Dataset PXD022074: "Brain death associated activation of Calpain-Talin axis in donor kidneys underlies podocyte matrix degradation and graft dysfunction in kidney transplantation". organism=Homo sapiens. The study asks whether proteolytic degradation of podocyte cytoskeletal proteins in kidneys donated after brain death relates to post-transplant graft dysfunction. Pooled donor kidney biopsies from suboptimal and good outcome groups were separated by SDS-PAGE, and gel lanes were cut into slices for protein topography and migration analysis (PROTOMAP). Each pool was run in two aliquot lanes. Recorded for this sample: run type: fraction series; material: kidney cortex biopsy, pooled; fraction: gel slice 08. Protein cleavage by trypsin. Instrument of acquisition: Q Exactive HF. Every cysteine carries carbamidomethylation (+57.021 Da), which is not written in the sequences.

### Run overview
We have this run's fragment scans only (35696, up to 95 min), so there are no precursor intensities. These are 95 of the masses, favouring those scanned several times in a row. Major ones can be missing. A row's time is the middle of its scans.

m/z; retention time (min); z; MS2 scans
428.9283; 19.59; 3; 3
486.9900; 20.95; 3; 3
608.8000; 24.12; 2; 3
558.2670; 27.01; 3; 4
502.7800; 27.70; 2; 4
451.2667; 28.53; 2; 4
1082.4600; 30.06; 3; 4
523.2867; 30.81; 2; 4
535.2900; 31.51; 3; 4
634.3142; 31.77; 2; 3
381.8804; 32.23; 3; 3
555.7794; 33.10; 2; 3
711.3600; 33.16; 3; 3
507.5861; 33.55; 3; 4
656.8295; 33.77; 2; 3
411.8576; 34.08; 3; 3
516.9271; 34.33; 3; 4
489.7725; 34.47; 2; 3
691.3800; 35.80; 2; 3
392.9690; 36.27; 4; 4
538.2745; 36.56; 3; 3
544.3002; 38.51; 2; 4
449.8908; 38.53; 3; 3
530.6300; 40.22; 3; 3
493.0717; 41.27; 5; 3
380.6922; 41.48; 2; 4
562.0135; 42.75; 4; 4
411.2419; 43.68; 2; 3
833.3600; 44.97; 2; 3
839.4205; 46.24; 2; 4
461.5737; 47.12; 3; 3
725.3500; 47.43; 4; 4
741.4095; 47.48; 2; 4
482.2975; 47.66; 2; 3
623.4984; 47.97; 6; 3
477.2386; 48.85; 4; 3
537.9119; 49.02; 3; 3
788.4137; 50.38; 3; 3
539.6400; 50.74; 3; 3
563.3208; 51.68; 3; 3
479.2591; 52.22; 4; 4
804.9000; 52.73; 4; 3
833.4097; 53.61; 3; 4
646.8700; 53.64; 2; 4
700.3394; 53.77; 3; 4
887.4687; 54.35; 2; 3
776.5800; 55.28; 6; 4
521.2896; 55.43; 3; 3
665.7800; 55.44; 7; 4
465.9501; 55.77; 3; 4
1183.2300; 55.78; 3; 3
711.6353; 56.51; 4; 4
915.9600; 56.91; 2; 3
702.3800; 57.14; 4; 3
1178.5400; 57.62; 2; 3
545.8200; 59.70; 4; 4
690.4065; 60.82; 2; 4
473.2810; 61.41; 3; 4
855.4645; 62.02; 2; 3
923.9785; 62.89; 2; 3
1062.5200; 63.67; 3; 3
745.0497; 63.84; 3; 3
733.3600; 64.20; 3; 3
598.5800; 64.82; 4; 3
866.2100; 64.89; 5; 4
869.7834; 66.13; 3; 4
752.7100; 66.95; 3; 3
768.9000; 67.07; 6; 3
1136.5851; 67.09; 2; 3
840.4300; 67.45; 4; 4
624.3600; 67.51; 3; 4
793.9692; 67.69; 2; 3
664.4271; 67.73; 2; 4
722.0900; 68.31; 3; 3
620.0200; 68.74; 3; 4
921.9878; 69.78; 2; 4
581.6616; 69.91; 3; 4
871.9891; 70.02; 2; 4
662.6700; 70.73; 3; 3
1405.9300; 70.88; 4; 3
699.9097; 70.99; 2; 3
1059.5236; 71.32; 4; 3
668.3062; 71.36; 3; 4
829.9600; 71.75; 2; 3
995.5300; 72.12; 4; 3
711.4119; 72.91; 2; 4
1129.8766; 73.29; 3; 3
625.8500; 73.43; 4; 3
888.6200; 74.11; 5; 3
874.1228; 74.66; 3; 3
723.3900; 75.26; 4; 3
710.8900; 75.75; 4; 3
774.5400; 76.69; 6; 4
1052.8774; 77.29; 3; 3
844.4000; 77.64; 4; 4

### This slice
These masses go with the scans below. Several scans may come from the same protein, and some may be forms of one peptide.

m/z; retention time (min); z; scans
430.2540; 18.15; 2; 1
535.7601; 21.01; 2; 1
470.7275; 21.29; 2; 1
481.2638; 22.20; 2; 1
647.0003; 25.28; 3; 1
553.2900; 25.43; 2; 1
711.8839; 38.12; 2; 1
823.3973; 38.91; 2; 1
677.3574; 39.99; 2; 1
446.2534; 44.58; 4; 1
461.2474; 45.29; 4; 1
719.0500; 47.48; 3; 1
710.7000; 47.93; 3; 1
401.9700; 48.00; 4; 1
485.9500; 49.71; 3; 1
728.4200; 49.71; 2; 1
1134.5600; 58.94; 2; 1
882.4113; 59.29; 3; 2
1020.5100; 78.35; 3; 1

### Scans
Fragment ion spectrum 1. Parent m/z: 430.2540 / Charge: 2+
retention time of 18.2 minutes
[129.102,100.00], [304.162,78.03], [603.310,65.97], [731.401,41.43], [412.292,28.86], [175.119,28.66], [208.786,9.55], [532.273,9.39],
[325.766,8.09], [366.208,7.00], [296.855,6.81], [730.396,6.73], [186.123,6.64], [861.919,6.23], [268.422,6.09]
Interpretation: KKALDER
Match confidence: almost certain
Peak labels:
m/z 175.12: y1
m/z 304.16: y2
m/z 532.27: y4
m/z 603.31: y5
m/z 731.40: y6
m/z 366.21: y6²⁺

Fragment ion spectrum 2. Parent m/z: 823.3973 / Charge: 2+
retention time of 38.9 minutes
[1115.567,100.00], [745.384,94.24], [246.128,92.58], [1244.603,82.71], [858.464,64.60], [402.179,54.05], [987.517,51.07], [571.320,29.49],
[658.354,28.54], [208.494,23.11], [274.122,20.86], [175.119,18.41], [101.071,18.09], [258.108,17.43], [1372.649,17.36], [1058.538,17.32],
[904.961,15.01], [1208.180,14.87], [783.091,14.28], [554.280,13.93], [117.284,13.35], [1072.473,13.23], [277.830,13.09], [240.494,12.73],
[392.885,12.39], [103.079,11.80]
Interpretation: CLQEGAEISSPAVER
Match confidence: almost certain
Peak labels:
m/z 175.12: y1
m/z 571.32: y5
m/z 658.35: y6
m/z 745.38: y7
m/z 858.46: y8
m/z 987.52: y9
m/z 1058.54: y10
m/z 1115.57: y11
m/z 1244.60: y12
m/z 1372.65: y13
m/z 274.12: b2
m/z 402.18: b3
m/z 246.13: a2
m/z 258.11: QE internal
m/z 101.07: Imm-Q

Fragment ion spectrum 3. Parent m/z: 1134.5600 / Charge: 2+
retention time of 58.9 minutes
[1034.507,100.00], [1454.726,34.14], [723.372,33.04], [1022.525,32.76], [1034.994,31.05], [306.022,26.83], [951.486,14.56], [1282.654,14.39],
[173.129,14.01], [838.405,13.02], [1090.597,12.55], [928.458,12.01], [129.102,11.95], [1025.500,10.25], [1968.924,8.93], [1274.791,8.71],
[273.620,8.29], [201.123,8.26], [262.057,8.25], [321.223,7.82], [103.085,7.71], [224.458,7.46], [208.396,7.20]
Interpretation: SIPDGSEKGDFIALDLGGSSFR
Match confidence: highly likely
Peak labels:
m/z 723.37: y7
m/z 838.41: y8
m/z 951.49: y9
m/z 1022.53: y10
m/z 1454.73: y14
m/z 928.46: y18²⁺
m/z 1034.51: y20²⁺
m/z 201.12: b2
m/z 1025.50: y20-H2O²⁺
m/z 173.13: a2

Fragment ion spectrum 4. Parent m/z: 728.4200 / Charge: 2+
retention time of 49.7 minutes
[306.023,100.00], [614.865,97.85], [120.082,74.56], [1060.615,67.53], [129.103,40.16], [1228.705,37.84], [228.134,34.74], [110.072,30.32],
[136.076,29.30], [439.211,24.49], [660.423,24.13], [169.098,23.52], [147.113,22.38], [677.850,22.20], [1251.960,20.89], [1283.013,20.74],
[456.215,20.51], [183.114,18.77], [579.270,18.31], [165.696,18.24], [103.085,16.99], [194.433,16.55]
Interpretation: LNPASAEIMLLRK
Match confidence: highly likely
Peak labels:
m/z 147.11: y1
m/z 660.42: y5
m/z 1060.62: y9
m/z 1228.71: y11
m/z 614.87: y11²⁺
m/z 228.13: b2
m/z 129.10: y1-H2O

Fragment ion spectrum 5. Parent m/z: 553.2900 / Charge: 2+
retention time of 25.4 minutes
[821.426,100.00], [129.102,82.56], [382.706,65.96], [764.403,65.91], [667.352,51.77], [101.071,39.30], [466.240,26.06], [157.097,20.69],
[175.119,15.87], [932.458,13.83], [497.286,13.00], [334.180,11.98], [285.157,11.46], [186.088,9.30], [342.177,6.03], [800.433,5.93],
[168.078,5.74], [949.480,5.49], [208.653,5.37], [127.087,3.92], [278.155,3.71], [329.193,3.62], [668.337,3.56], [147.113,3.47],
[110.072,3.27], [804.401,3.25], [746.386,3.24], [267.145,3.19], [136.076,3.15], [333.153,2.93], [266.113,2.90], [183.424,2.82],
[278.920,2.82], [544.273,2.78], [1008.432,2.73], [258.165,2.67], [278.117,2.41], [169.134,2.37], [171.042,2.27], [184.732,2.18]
Interpretation: GVQWM[+15.9949]ELVK
Match confidence: about even
Peak labels:
m/z 147.11: y1
m/z 821.43: y6
m/z 949.48: y7
m/z 157.10: b2
m/z 285.16: b3
m/z 804.40: y6-NH3
m/z 932.46: y7-NH3
m/z 466.24: y7-H2O²⁺
m/z 267.15: b3-H2O
m/z 129.10: a2
m/z 101.07: Imm-Q

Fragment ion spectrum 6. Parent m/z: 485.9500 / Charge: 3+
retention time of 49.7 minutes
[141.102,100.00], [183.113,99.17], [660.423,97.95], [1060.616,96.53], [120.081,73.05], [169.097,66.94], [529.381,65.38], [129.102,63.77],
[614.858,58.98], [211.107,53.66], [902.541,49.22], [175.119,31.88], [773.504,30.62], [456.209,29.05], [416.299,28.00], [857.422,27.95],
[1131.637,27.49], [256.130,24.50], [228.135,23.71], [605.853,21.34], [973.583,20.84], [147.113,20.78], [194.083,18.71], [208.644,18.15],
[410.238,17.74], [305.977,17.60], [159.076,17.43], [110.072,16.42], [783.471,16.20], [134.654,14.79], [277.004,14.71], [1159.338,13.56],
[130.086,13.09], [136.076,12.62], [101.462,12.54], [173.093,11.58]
Same neutral mass as scan 4, at another charge and at about the same time. The peaks in common include scan 4's b2, y1, y5, y9 and y11²⁺.
Interpretation: LNPASAEIMLLRK
Match confidence: almost certain
Peak labels:
m/z 147.11: y1
m/z 416.30: y3
m/z 529.38: y4
m/z 660.42: y5
m/z 773.50: y6
m/z 902.54: y7
m/z 973.58: y8
m/z 1060.62: y9
m/z 1131.64: y10
m/z 614.86: y11²⁺
m/z 410.24: y11³⁺
m/z 228.14: b2
m/z 129.10: y1-H2O
m/z 130.09: y1-NH3
m/z 605.85: y11-H2O²⁺
m/z 211.11: b2-NH3
m/z 141.10: PA-CO internal
m/z 159.08: AS internal
m/z 169.10: PA internal
m/z 256.13: PAS internal
m/z 456.21: PASAE internal

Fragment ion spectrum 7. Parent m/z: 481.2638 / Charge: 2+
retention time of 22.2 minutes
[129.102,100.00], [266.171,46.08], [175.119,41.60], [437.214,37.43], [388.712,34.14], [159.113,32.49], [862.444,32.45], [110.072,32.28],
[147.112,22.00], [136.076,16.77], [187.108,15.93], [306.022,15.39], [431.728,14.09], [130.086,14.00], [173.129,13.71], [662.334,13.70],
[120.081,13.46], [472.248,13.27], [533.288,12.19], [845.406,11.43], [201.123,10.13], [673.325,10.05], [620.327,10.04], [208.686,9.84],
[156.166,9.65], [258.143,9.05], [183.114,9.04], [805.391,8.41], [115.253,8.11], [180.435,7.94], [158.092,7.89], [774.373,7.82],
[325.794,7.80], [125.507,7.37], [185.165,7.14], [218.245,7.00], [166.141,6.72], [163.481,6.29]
Interpretation: VSLEKEEK
Match confidence: almost certain
Peak labels:
m/z 147.11: y1
m/z 533.29: y4
m/z 662.33: y5
m/z 862.44: y7
m/z 431.73: y7²⁺
m/z 187.11: b2
m/z 129.10: y1-H2O
m/z 130.09: y1-NH3
m/z 258.14: y2-H2O
m/z 159.11: a2

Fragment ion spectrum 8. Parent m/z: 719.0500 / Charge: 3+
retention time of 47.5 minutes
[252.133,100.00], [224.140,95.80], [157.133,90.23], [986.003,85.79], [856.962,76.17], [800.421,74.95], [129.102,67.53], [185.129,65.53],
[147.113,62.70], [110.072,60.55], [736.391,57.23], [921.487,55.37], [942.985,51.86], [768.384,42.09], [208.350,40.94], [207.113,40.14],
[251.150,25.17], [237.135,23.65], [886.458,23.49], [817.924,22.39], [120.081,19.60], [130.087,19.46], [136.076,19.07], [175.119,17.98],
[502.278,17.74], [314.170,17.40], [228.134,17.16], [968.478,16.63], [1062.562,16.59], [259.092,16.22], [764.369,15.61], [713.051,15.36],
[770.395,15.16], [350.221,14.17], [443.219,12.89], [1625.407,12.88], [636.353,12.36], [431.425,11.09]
Interpretation: ALEELQEALAEKEELRQR
Match confidence: highly likely
Peak labels:
m/z 175.12: y1
m/z 636.35: y10²⁺
m/z 736.39: y12²⁺
m/z 800.42: y13²⁺
m/z 856.96: y14²⁺
m/z 921.49: y15²⁺
m/z 986.00: y16²⁺
m/z 185.13: b2
m/z 314.17: b3
m/z 443.22: b4
m/z 157.13: a2
m/z 713.05: prec-H2O³⁺
m/z 259.09: EE internal

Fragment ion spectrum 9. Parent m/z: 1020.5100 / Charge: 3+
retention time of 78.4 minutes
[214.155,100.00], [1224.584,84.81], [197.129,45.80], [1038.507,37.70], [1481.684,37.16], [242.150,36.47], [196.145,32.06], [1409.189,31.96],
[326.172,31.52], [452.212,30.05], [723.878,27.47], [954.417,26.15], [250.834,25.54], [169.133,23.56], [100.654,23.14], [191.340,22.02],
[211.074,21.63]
Interpretation: QLTSGVAMAQVLHQIDAAWFNESWLSR with an M+1 precursor
Match confidence: about even
Peak labels:
m/z 1038.51: y8
m/z 1224.58: y9
m/z 1481.68: y12
m/z 1409.19: y25²⁺
m/z 242.15: b2
m/z 326.17: b3-NH3
m/z 723.88: b14-H2O²⁺
m/z 214.16: a2

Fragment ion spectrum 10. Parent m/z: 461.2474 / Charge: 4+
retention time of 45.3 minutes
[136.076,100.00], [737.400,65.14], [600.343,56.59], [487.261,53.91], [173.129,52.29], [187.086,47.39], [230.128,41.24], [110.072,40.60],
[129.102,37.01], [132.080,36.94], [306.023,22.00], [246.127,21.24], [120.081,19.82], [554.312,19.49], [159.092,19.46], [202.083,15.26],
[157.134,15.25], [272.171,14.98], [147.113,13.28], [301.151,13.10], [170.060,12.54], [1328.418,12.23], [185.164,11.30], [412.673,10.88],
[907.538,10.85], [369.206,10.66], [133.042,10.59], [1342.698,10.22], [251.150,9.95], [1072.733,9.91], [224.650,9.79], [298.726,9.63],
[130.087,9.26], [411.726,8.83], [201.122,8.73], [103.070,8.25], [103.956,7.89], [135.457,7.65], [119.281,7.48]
Interpretation: AWYSNIKEIHITNPR
Match confidence: highly likely
Peak labels:
m/z 272.17: y2
m/z 487.26: y4
m/z 600.34: y5
m/z 737.40: y6
m/z 369.21: y6²⁺
m/z 554.31: y9²⁺
m/z 230.13: a2
m/z 202.08: SN internal
m/z 251.15: IH internal
m/z 110.07: Imm-H
m/z 136.08: Imm-Y
m/z 159.09: Imm-W

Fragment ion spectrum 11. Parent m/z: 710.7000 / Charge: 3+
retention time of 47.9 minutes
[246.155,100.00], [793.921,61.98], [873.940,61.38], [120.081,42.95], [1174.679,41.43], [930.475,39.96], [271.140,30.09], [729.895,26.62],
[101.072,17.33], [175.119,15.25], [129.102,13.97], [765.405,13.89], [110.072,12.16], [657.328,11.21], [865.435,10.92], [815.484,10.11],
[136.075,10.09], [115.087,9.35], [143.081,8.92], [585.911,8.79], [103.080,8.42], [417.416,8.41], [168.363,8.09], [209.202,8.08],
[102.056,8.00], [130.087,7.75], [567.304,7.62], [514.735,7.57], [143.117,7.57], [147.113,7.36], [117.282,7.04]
Interpretation: AAQLCGAGMAAVVDKIRENR
Match confidence: highly likely
Peak labels:
m/z 175.12: y1
m/z 815.48: y6
m/z 729.90: y13²⁺
m/z 793.92: y15²⁺
m/z 873.94: y16²⁺
m/z 930.48: y17²⁺
m/z 143.08: b2
m/z 271.14: b3
m/z 115.09: a2
m/z 101.07: Imm-Q
m/z 102.06: Imm-E

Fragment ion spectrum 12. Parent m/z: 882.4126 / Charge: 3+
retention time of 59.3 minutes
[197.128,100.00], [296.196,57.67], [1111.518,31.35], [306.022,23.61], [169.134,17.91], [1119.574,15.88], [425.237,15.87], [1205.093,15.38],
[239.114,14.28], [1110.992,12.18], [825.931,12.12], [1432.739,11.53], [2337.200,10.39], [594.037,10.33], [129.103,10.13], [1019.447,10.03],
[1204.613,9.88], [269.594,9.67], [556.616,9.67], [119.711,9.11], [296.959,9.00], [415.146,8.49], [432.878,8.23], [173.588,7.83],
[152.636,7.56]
Interpretation: [+26.0157]-LGVEPSDDDCVSVQHVCTIVSFR
Match confidence: about even
Peak labels:
m/z 1432.74: y12
m/z 1110.99: y19²⁺
m/z 197.13: b2
m/z 296.20: b3
m/z 425.24: b4
m/z 169.13: a2
m/z 415.15: PSDD internal

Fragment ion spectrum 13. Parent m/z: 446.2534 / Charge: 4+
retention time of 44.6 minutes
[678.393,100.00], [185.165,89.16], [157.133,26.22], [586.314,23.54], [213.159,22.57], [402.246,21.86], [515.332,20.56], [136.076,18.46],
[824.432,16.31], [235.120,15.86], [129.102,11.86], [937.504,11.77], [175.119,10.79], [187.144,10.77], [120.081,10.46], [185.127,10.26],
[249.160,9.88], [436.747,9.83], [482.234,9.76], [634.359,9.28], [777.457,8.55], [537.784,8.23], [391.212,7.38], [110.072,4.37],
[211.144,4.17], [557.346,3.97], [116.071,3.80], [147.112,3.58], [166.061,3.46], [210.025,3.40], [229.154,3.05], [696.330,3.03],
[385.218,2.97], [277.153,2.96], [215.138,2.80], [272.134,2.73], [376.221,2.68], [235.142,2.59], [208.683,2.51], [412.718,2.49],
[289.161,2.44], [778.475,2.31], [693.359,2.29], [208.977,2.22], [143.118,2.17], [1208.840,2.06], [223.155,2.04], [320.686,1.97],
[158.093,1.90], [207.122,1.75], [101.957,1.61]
Interpretation: LVAIVDPHIKVDSGYR
Match confidence: almost certain
Peak labels:
m/z 175.12: y1
m/z 482.23: y4
m/z 696.33: y6
m/z 824.43: y7
m/z 412.72: y7²⁺
m/z 937.50: y8
m/z 537.78: y9²⁺
m/z 586.31: y10²⁺
m/z 391.21: y10³⁺
m/z 693.36: y12²⁺
m/z 213.16: b2
m/z 158.09: y1-NH3
m/z 185.17: a2
m/z 157.13: AI-CO internal
m/z 185.13: AI internal
m/z 207.12: PH-CO internal
m/z 235.12: PH internal
m/z 110.07: Imm-H
m/z 136.08: Imm-Y

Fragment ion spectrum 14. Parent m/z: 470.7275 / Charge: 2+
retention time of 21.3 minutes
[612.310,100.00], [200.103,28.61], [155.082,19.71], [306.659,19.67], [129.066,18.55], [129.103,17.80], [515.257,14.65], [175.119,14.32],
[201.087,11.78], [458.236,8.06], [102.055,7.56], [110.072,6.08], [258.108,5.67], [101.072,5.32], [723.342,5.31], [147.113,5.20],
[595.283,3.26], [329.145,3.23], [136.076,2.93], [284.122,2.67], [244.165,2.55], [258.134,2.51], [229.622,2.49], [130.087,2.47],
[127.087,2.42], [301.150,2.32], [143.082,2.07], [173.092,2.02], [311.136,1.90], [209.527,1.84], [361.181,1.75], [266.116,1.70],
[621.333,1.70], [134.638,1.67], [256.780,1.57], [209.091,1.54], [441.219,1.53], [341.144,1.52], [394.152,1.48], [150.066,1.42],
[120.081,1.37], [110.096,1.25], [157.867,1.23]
Interpretation: AGAEPGPGER
Match confidence: almost certain
Peak labels:
m/z 175.12: y1
m/z 361.18: y3
m/z 458.24: y4
m/z 515.26: y5
m/z 258.13: y5²⁺
m/z 612.31: y6
m/z 306.66: y6²⁺
m/z 129.07: b2
m/z 200.10: b3
m/z 329.15: b4
m/z 595.28: y6-NH3
m/z 723.34: y7-H2O
m/z 311.14: b4-H2O
m/z 101.07: a2
m/z 301.15: a4
m/z 127.09: PG-CO internal
m/z 155.08: PG internal
m/z 173.09: AE-CO internal
m/z 201.09: AE internal
m/z 258.11: GAE internal
m/z 284.12: EPG internal
m/z 341.14: GPGE internal
m/z 102.06: Imm-E

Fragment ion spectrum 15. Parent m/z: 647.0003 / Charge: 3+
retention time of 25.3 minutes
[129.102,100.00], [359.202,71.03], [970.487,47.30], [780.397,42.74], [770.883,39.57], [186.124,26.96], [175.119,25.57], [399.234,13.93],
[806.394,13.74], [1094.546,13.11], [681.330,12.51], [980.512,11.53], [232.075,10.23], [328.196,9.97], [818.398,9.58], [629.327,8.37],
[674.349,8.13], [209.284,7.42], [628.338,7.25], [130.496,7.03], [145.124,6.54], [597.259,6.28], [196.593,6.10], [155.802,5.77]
Interpretation: AAGKAPESEKPAQSLDPSR
Match confidence: highly likely
Peak labels:
m/z 175.12: y1
m/z 359.20: y3
m/z 674.35: y6
m/z 970.49: y9
m/z 770.88: y14²⁺
m/z 806.39: y15²⁺
m/z 328.20: b4
m/z 399.23: b5
m/z 186.12: GK internal

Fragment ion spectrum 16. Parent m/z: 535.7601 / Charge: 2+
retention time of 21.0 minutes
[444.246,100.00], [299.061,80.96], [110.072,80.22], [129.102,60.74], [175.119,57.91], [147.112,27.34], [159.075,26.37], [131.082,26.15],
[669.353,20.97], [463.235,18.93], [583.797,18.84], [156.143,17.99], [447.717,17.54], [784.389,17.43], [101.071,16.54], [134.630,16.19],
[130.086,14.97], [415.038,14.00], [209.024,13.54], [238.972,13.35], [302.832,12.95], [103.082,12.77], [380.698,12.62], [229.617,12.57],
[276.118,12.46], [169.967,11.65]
Interpretation: SAQDGPAPAEK
Match confidence: highly likely
Peak labels:
m/z 147.11: y1
m/z 444.25: y4
m/z 669.35: y7
m/z 784.39: y8
m/z 159.08: b2
m/z 129.10: y1-H2O
m/z 130.09: y1-NH3
m/z 447.72: y9-H2O²⁺
m/z 131.08: a2
m/z 101.07: Imm-Q

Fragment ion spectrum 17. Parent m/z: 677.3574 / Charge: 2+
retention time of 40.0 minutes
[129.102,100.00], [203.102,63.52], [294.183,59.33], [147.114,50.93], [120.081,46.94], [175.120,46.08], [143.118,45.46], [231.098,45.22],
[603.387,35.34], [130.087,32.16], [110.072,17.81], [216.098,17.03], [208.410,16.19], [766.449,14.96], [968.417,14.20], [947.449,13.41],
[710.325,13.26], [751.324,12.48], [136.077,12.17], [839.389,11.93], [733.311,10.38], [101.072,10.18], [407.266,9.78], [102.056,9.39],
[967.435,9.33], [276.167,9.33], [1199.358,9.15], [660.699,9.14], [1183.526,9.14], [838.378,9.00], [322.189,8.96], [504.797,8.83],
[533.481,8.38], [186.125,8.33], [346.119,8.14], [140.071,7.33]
Interpretation: TEDGGKYPVIFK
Match confidence: almost certain
Peak labels:
m/z 147.11: y1
m/z 294.18: y2
m/z 407.27: y3
m/z 603.39: y5
m/z 766.45: y6
m/z 504.80: y9²⁺
m/z 231.10: b2
m/z 751.32: b7
m/z 947.45: b9
m/z 129.10: y1-H2O
m/z 130.09: y1-NH3
m/z 733.31: b7-H2O
m/z 203.10: a2
m/z 186.13: GK internal
m/z 102.06: Imm-E
m/z 120.08: Imm-F
m/z 136.08: Imm-Y

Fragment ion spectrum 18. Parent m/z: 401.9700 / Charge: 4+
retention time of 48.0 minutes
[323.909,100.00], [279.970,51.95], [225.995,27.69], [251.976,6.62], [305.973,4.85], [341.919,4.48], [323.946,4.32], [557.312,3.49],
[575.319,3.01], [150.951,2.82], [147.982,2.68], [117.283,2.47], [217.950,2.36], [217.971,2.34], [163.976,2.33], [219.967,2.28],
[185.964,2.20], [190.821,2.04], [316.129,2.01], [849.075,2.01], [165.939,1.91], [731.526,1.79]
Interpretation: REIGTSDKEILTSR
Match confidence: about even
Peak labels:
m/z 575.32: y10²⁺
m/z 557.31: b5

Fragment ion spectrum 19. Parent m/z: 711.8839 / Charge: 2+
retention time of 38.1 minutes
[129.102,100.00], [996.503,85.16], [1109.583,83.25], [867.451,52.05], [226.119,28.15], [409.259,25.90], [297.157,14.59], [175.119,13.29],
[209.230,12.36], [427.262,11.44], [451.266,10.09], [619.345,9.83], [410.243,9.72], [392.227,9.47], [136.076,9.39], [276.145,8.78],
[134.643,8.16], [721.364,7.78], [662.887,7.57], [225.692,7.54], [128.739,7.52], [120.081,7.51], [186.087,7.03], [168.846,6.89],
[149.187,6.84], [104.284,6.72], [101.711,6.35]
Interpretation: ANKLESTVEIYR
Match confidence: almost certain
Peak labels:
m/z 175.12: y1
m/z 451.27: y3
m/z 867.45: y7
m/z 996.50: y8
m/z 1109.58: y9
m/z 619.35: y10²⁺
m/z 186.09: b2
m/z 427.26: b4
m/z 297.16: b3-NH3
m/z 409.26: b4-H2O
m/z 410.24: b4-NH3
m/z 136.08: Imm-Y

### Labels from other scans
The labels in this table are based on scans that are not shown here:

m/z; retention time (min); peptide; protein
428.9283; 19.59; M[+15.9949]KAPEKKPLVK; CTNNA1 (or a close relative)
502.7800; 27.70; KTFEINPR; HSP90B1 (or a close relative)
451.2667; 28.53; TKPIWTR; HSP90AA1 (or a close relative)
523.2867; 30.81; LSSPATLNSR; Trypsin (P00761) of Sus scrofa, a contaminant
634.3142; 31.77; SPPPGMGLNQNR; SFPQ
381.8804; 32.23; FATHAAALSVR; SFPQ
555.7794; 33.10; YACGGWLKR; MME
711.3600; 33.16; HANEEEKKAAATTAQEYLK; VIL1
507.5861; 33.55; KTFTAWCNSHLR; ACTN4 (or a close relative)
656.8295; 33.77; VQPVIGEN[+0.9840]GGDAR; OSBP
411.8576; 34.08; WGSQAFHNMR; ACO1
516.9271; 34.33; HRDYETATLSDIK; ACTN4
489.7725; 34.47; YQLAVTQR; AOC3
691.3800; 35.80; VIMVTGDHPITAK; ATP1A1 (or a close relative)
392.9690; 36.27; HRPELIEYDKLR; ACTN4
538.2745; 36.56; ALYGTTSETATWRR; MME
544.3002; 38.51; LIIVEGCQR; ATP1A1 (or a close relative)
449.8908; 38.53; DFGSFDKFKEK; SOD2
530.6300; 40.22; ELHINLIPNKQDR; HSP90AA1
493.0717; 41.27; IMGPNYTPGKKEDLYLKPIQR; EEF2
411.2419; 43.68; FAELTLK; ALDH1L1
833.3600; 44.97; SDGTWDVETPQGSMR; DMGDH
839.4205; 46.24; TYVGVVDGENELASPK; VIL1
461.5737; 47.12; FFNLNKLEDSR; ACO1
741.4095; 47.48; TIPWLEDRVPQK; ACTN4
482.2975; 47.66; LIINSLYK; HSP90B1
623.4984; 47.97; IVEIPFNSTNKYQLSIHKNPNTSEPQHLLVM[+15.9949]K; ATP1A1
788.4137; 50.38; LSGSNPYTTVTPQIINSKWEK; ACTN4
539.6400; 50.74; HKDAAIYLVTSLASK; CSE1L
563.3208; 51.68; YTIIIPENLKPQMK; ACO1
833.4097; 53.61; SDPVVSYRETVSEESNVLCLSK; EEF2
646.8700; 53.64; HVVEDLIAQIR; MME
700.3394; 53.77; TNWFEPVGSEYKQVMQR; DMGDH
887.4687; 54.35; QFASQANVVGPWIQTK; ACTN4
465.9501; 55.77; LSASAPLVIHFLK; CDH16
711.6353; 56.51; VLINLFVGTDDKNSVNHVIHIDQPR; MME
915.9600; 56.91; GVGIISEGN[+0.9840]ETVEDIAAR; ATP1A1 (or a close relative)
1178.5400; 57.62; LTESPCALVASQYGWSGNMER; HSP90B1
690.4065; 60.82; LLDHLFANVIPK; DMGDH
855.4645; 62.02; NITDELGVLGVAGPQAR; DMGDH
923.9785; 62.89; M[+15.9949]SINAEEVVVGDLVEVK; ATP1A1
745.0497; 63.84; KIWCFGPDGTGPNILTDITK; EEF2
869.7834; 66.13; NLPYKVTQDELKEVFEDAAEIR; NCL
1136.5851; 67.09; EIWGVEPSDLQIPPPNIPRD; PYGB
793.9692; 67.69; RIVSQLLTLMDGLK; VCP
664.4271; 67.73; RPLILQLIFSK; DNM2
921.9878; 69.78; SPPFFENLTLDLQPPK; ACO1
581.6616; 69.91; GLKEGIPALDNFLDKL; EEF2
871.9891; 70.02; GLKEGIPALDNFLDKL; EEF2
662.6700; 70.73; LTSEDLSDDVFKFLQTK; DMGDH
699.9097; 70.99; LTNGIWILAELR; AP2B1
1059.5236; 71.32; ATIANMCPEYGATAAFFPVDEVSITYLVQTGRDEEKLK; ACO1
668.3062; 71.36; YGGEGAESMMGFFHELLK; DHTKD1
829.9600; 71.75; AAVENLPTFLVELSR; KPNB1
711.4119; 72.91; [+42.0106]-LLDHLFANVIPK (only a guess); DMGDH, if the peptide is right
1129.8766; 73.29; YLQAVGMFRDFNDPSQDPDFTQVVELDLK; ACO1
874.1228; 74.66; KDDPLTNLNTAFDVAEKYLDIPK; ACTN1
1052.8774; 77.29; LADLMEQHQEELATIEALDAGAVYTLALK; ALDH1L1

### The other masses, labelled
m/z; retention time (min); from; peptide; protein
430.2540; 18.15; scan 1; KKALDER; DBN1
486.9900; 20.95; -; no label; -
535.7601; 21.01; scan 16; SAQDGPAPAEK; ELAC2
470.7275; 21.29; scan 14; AGAEPGPGER; PPP1R12C
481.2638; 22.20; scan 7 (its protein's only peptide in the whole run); VSLEKEEK; CCPG1 (rests on one peptide)
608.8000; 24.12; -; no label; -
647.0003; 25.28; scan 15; AAGKAPESEKPAQSLDPSR; PPP1R12C
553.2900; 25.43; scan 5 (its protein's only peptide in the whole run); GVQWM[+15.9949]ELVK (only a guess); SLC20A2, if the peptide is right (rests on one peptide)
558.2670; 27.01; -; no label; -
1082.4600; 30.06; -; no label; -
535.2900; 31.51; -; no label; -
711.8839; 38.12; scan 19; ANKLESTVEIYR; HOOK1
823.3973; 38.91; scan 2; CLQEGAEISSPAVER; ELAC2
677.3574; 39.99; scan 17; TEDGGKYPVIFK; PIK3C3
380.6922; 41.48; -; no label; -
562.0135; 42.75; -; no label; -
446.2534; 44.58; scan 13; LVAIVDPHIKVDSGYR; GANAB
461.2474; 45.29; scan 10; AWYSNIKEIHITNPR; TBC1D5
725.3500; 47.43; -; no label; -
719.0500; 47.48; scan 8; ALEELQEALAEKEELRQR; HOOK1
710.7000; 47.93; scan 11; AAQLCGAGMAAVVDKIRENR; HK1
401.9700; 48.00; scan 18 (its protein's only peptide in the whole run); REIGTSDKEILTSR (uncertain); PNPT1, if the peptide is right (rests on one peptide)
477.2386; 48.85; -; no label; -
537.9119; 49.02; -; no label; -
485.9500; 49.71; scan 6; LNPASAEIMLLRK; HOOK1
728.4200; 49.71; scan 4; LNPASAEIMLLRK; HOOK1
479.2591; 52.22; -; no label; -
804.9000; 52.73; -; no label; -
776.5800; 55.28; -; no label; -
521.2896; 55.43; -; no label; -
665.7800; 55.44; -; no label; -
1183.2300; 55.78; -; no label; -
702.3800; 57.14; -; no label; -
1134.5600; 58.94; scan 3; SIPDGSEKGDFIALDLGGSSFR; HK1
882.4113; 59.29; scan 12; [+26.0157]-LGVEPSDDDCVSVQHVCTIVSFR (only a guess); HK1, if the peptide is right
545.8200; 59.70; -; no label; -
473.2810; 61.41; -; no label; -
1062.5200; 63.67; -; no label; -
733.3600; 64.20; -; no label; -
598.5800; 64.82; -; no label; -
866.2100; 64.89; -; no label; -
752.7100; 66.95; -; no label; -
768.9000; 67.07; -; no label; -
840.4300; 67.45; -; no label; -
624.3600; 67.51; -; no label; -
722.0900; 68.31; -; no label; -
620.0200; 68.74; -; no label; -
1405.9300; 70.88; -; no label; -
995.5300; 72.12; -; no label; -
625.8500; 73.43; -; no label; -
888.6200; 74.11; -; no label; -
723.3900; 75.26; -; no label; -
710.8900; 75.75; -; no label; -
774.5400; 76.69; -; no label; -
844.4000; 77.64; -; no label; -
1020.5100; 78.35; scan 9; QLTSGVAMAQVLHQIDAAWFNESWLSR with an M+1 precursor (uncertain); HOOK1, if the peptide is right

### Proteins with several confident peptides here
- Scans 2 and 16: 2 peptides of Zinc phosphodiesterase ELAC protein 2 (ELAC2, Q9BQ52). These scans cover residues 466-476 and 609-623 of its 826 residues.
- Scans 3 and 11: 2 peptides of Hexokinase-1 (HK1, P19367). These scans cover residues 70-91 and 830-849 of its 917 residues. Scan 12 may belong here too.
- Scans 4, 6, 8 and 19: 3 peptides of Protein Hook homolog 1 (HOOK1, Q9UJC3). These scans cover residues 183-200, 316-327 and 624-636 of its 728 residues. Scan 9 may belong here too.
- Scans 14 and 15: 2 peptides of Protein phosphatase 1 regulatory subunit 12C (PPP1R12C, Q9BZL4). These scans cover residues 33-42 and 574-592 of its 782 residues.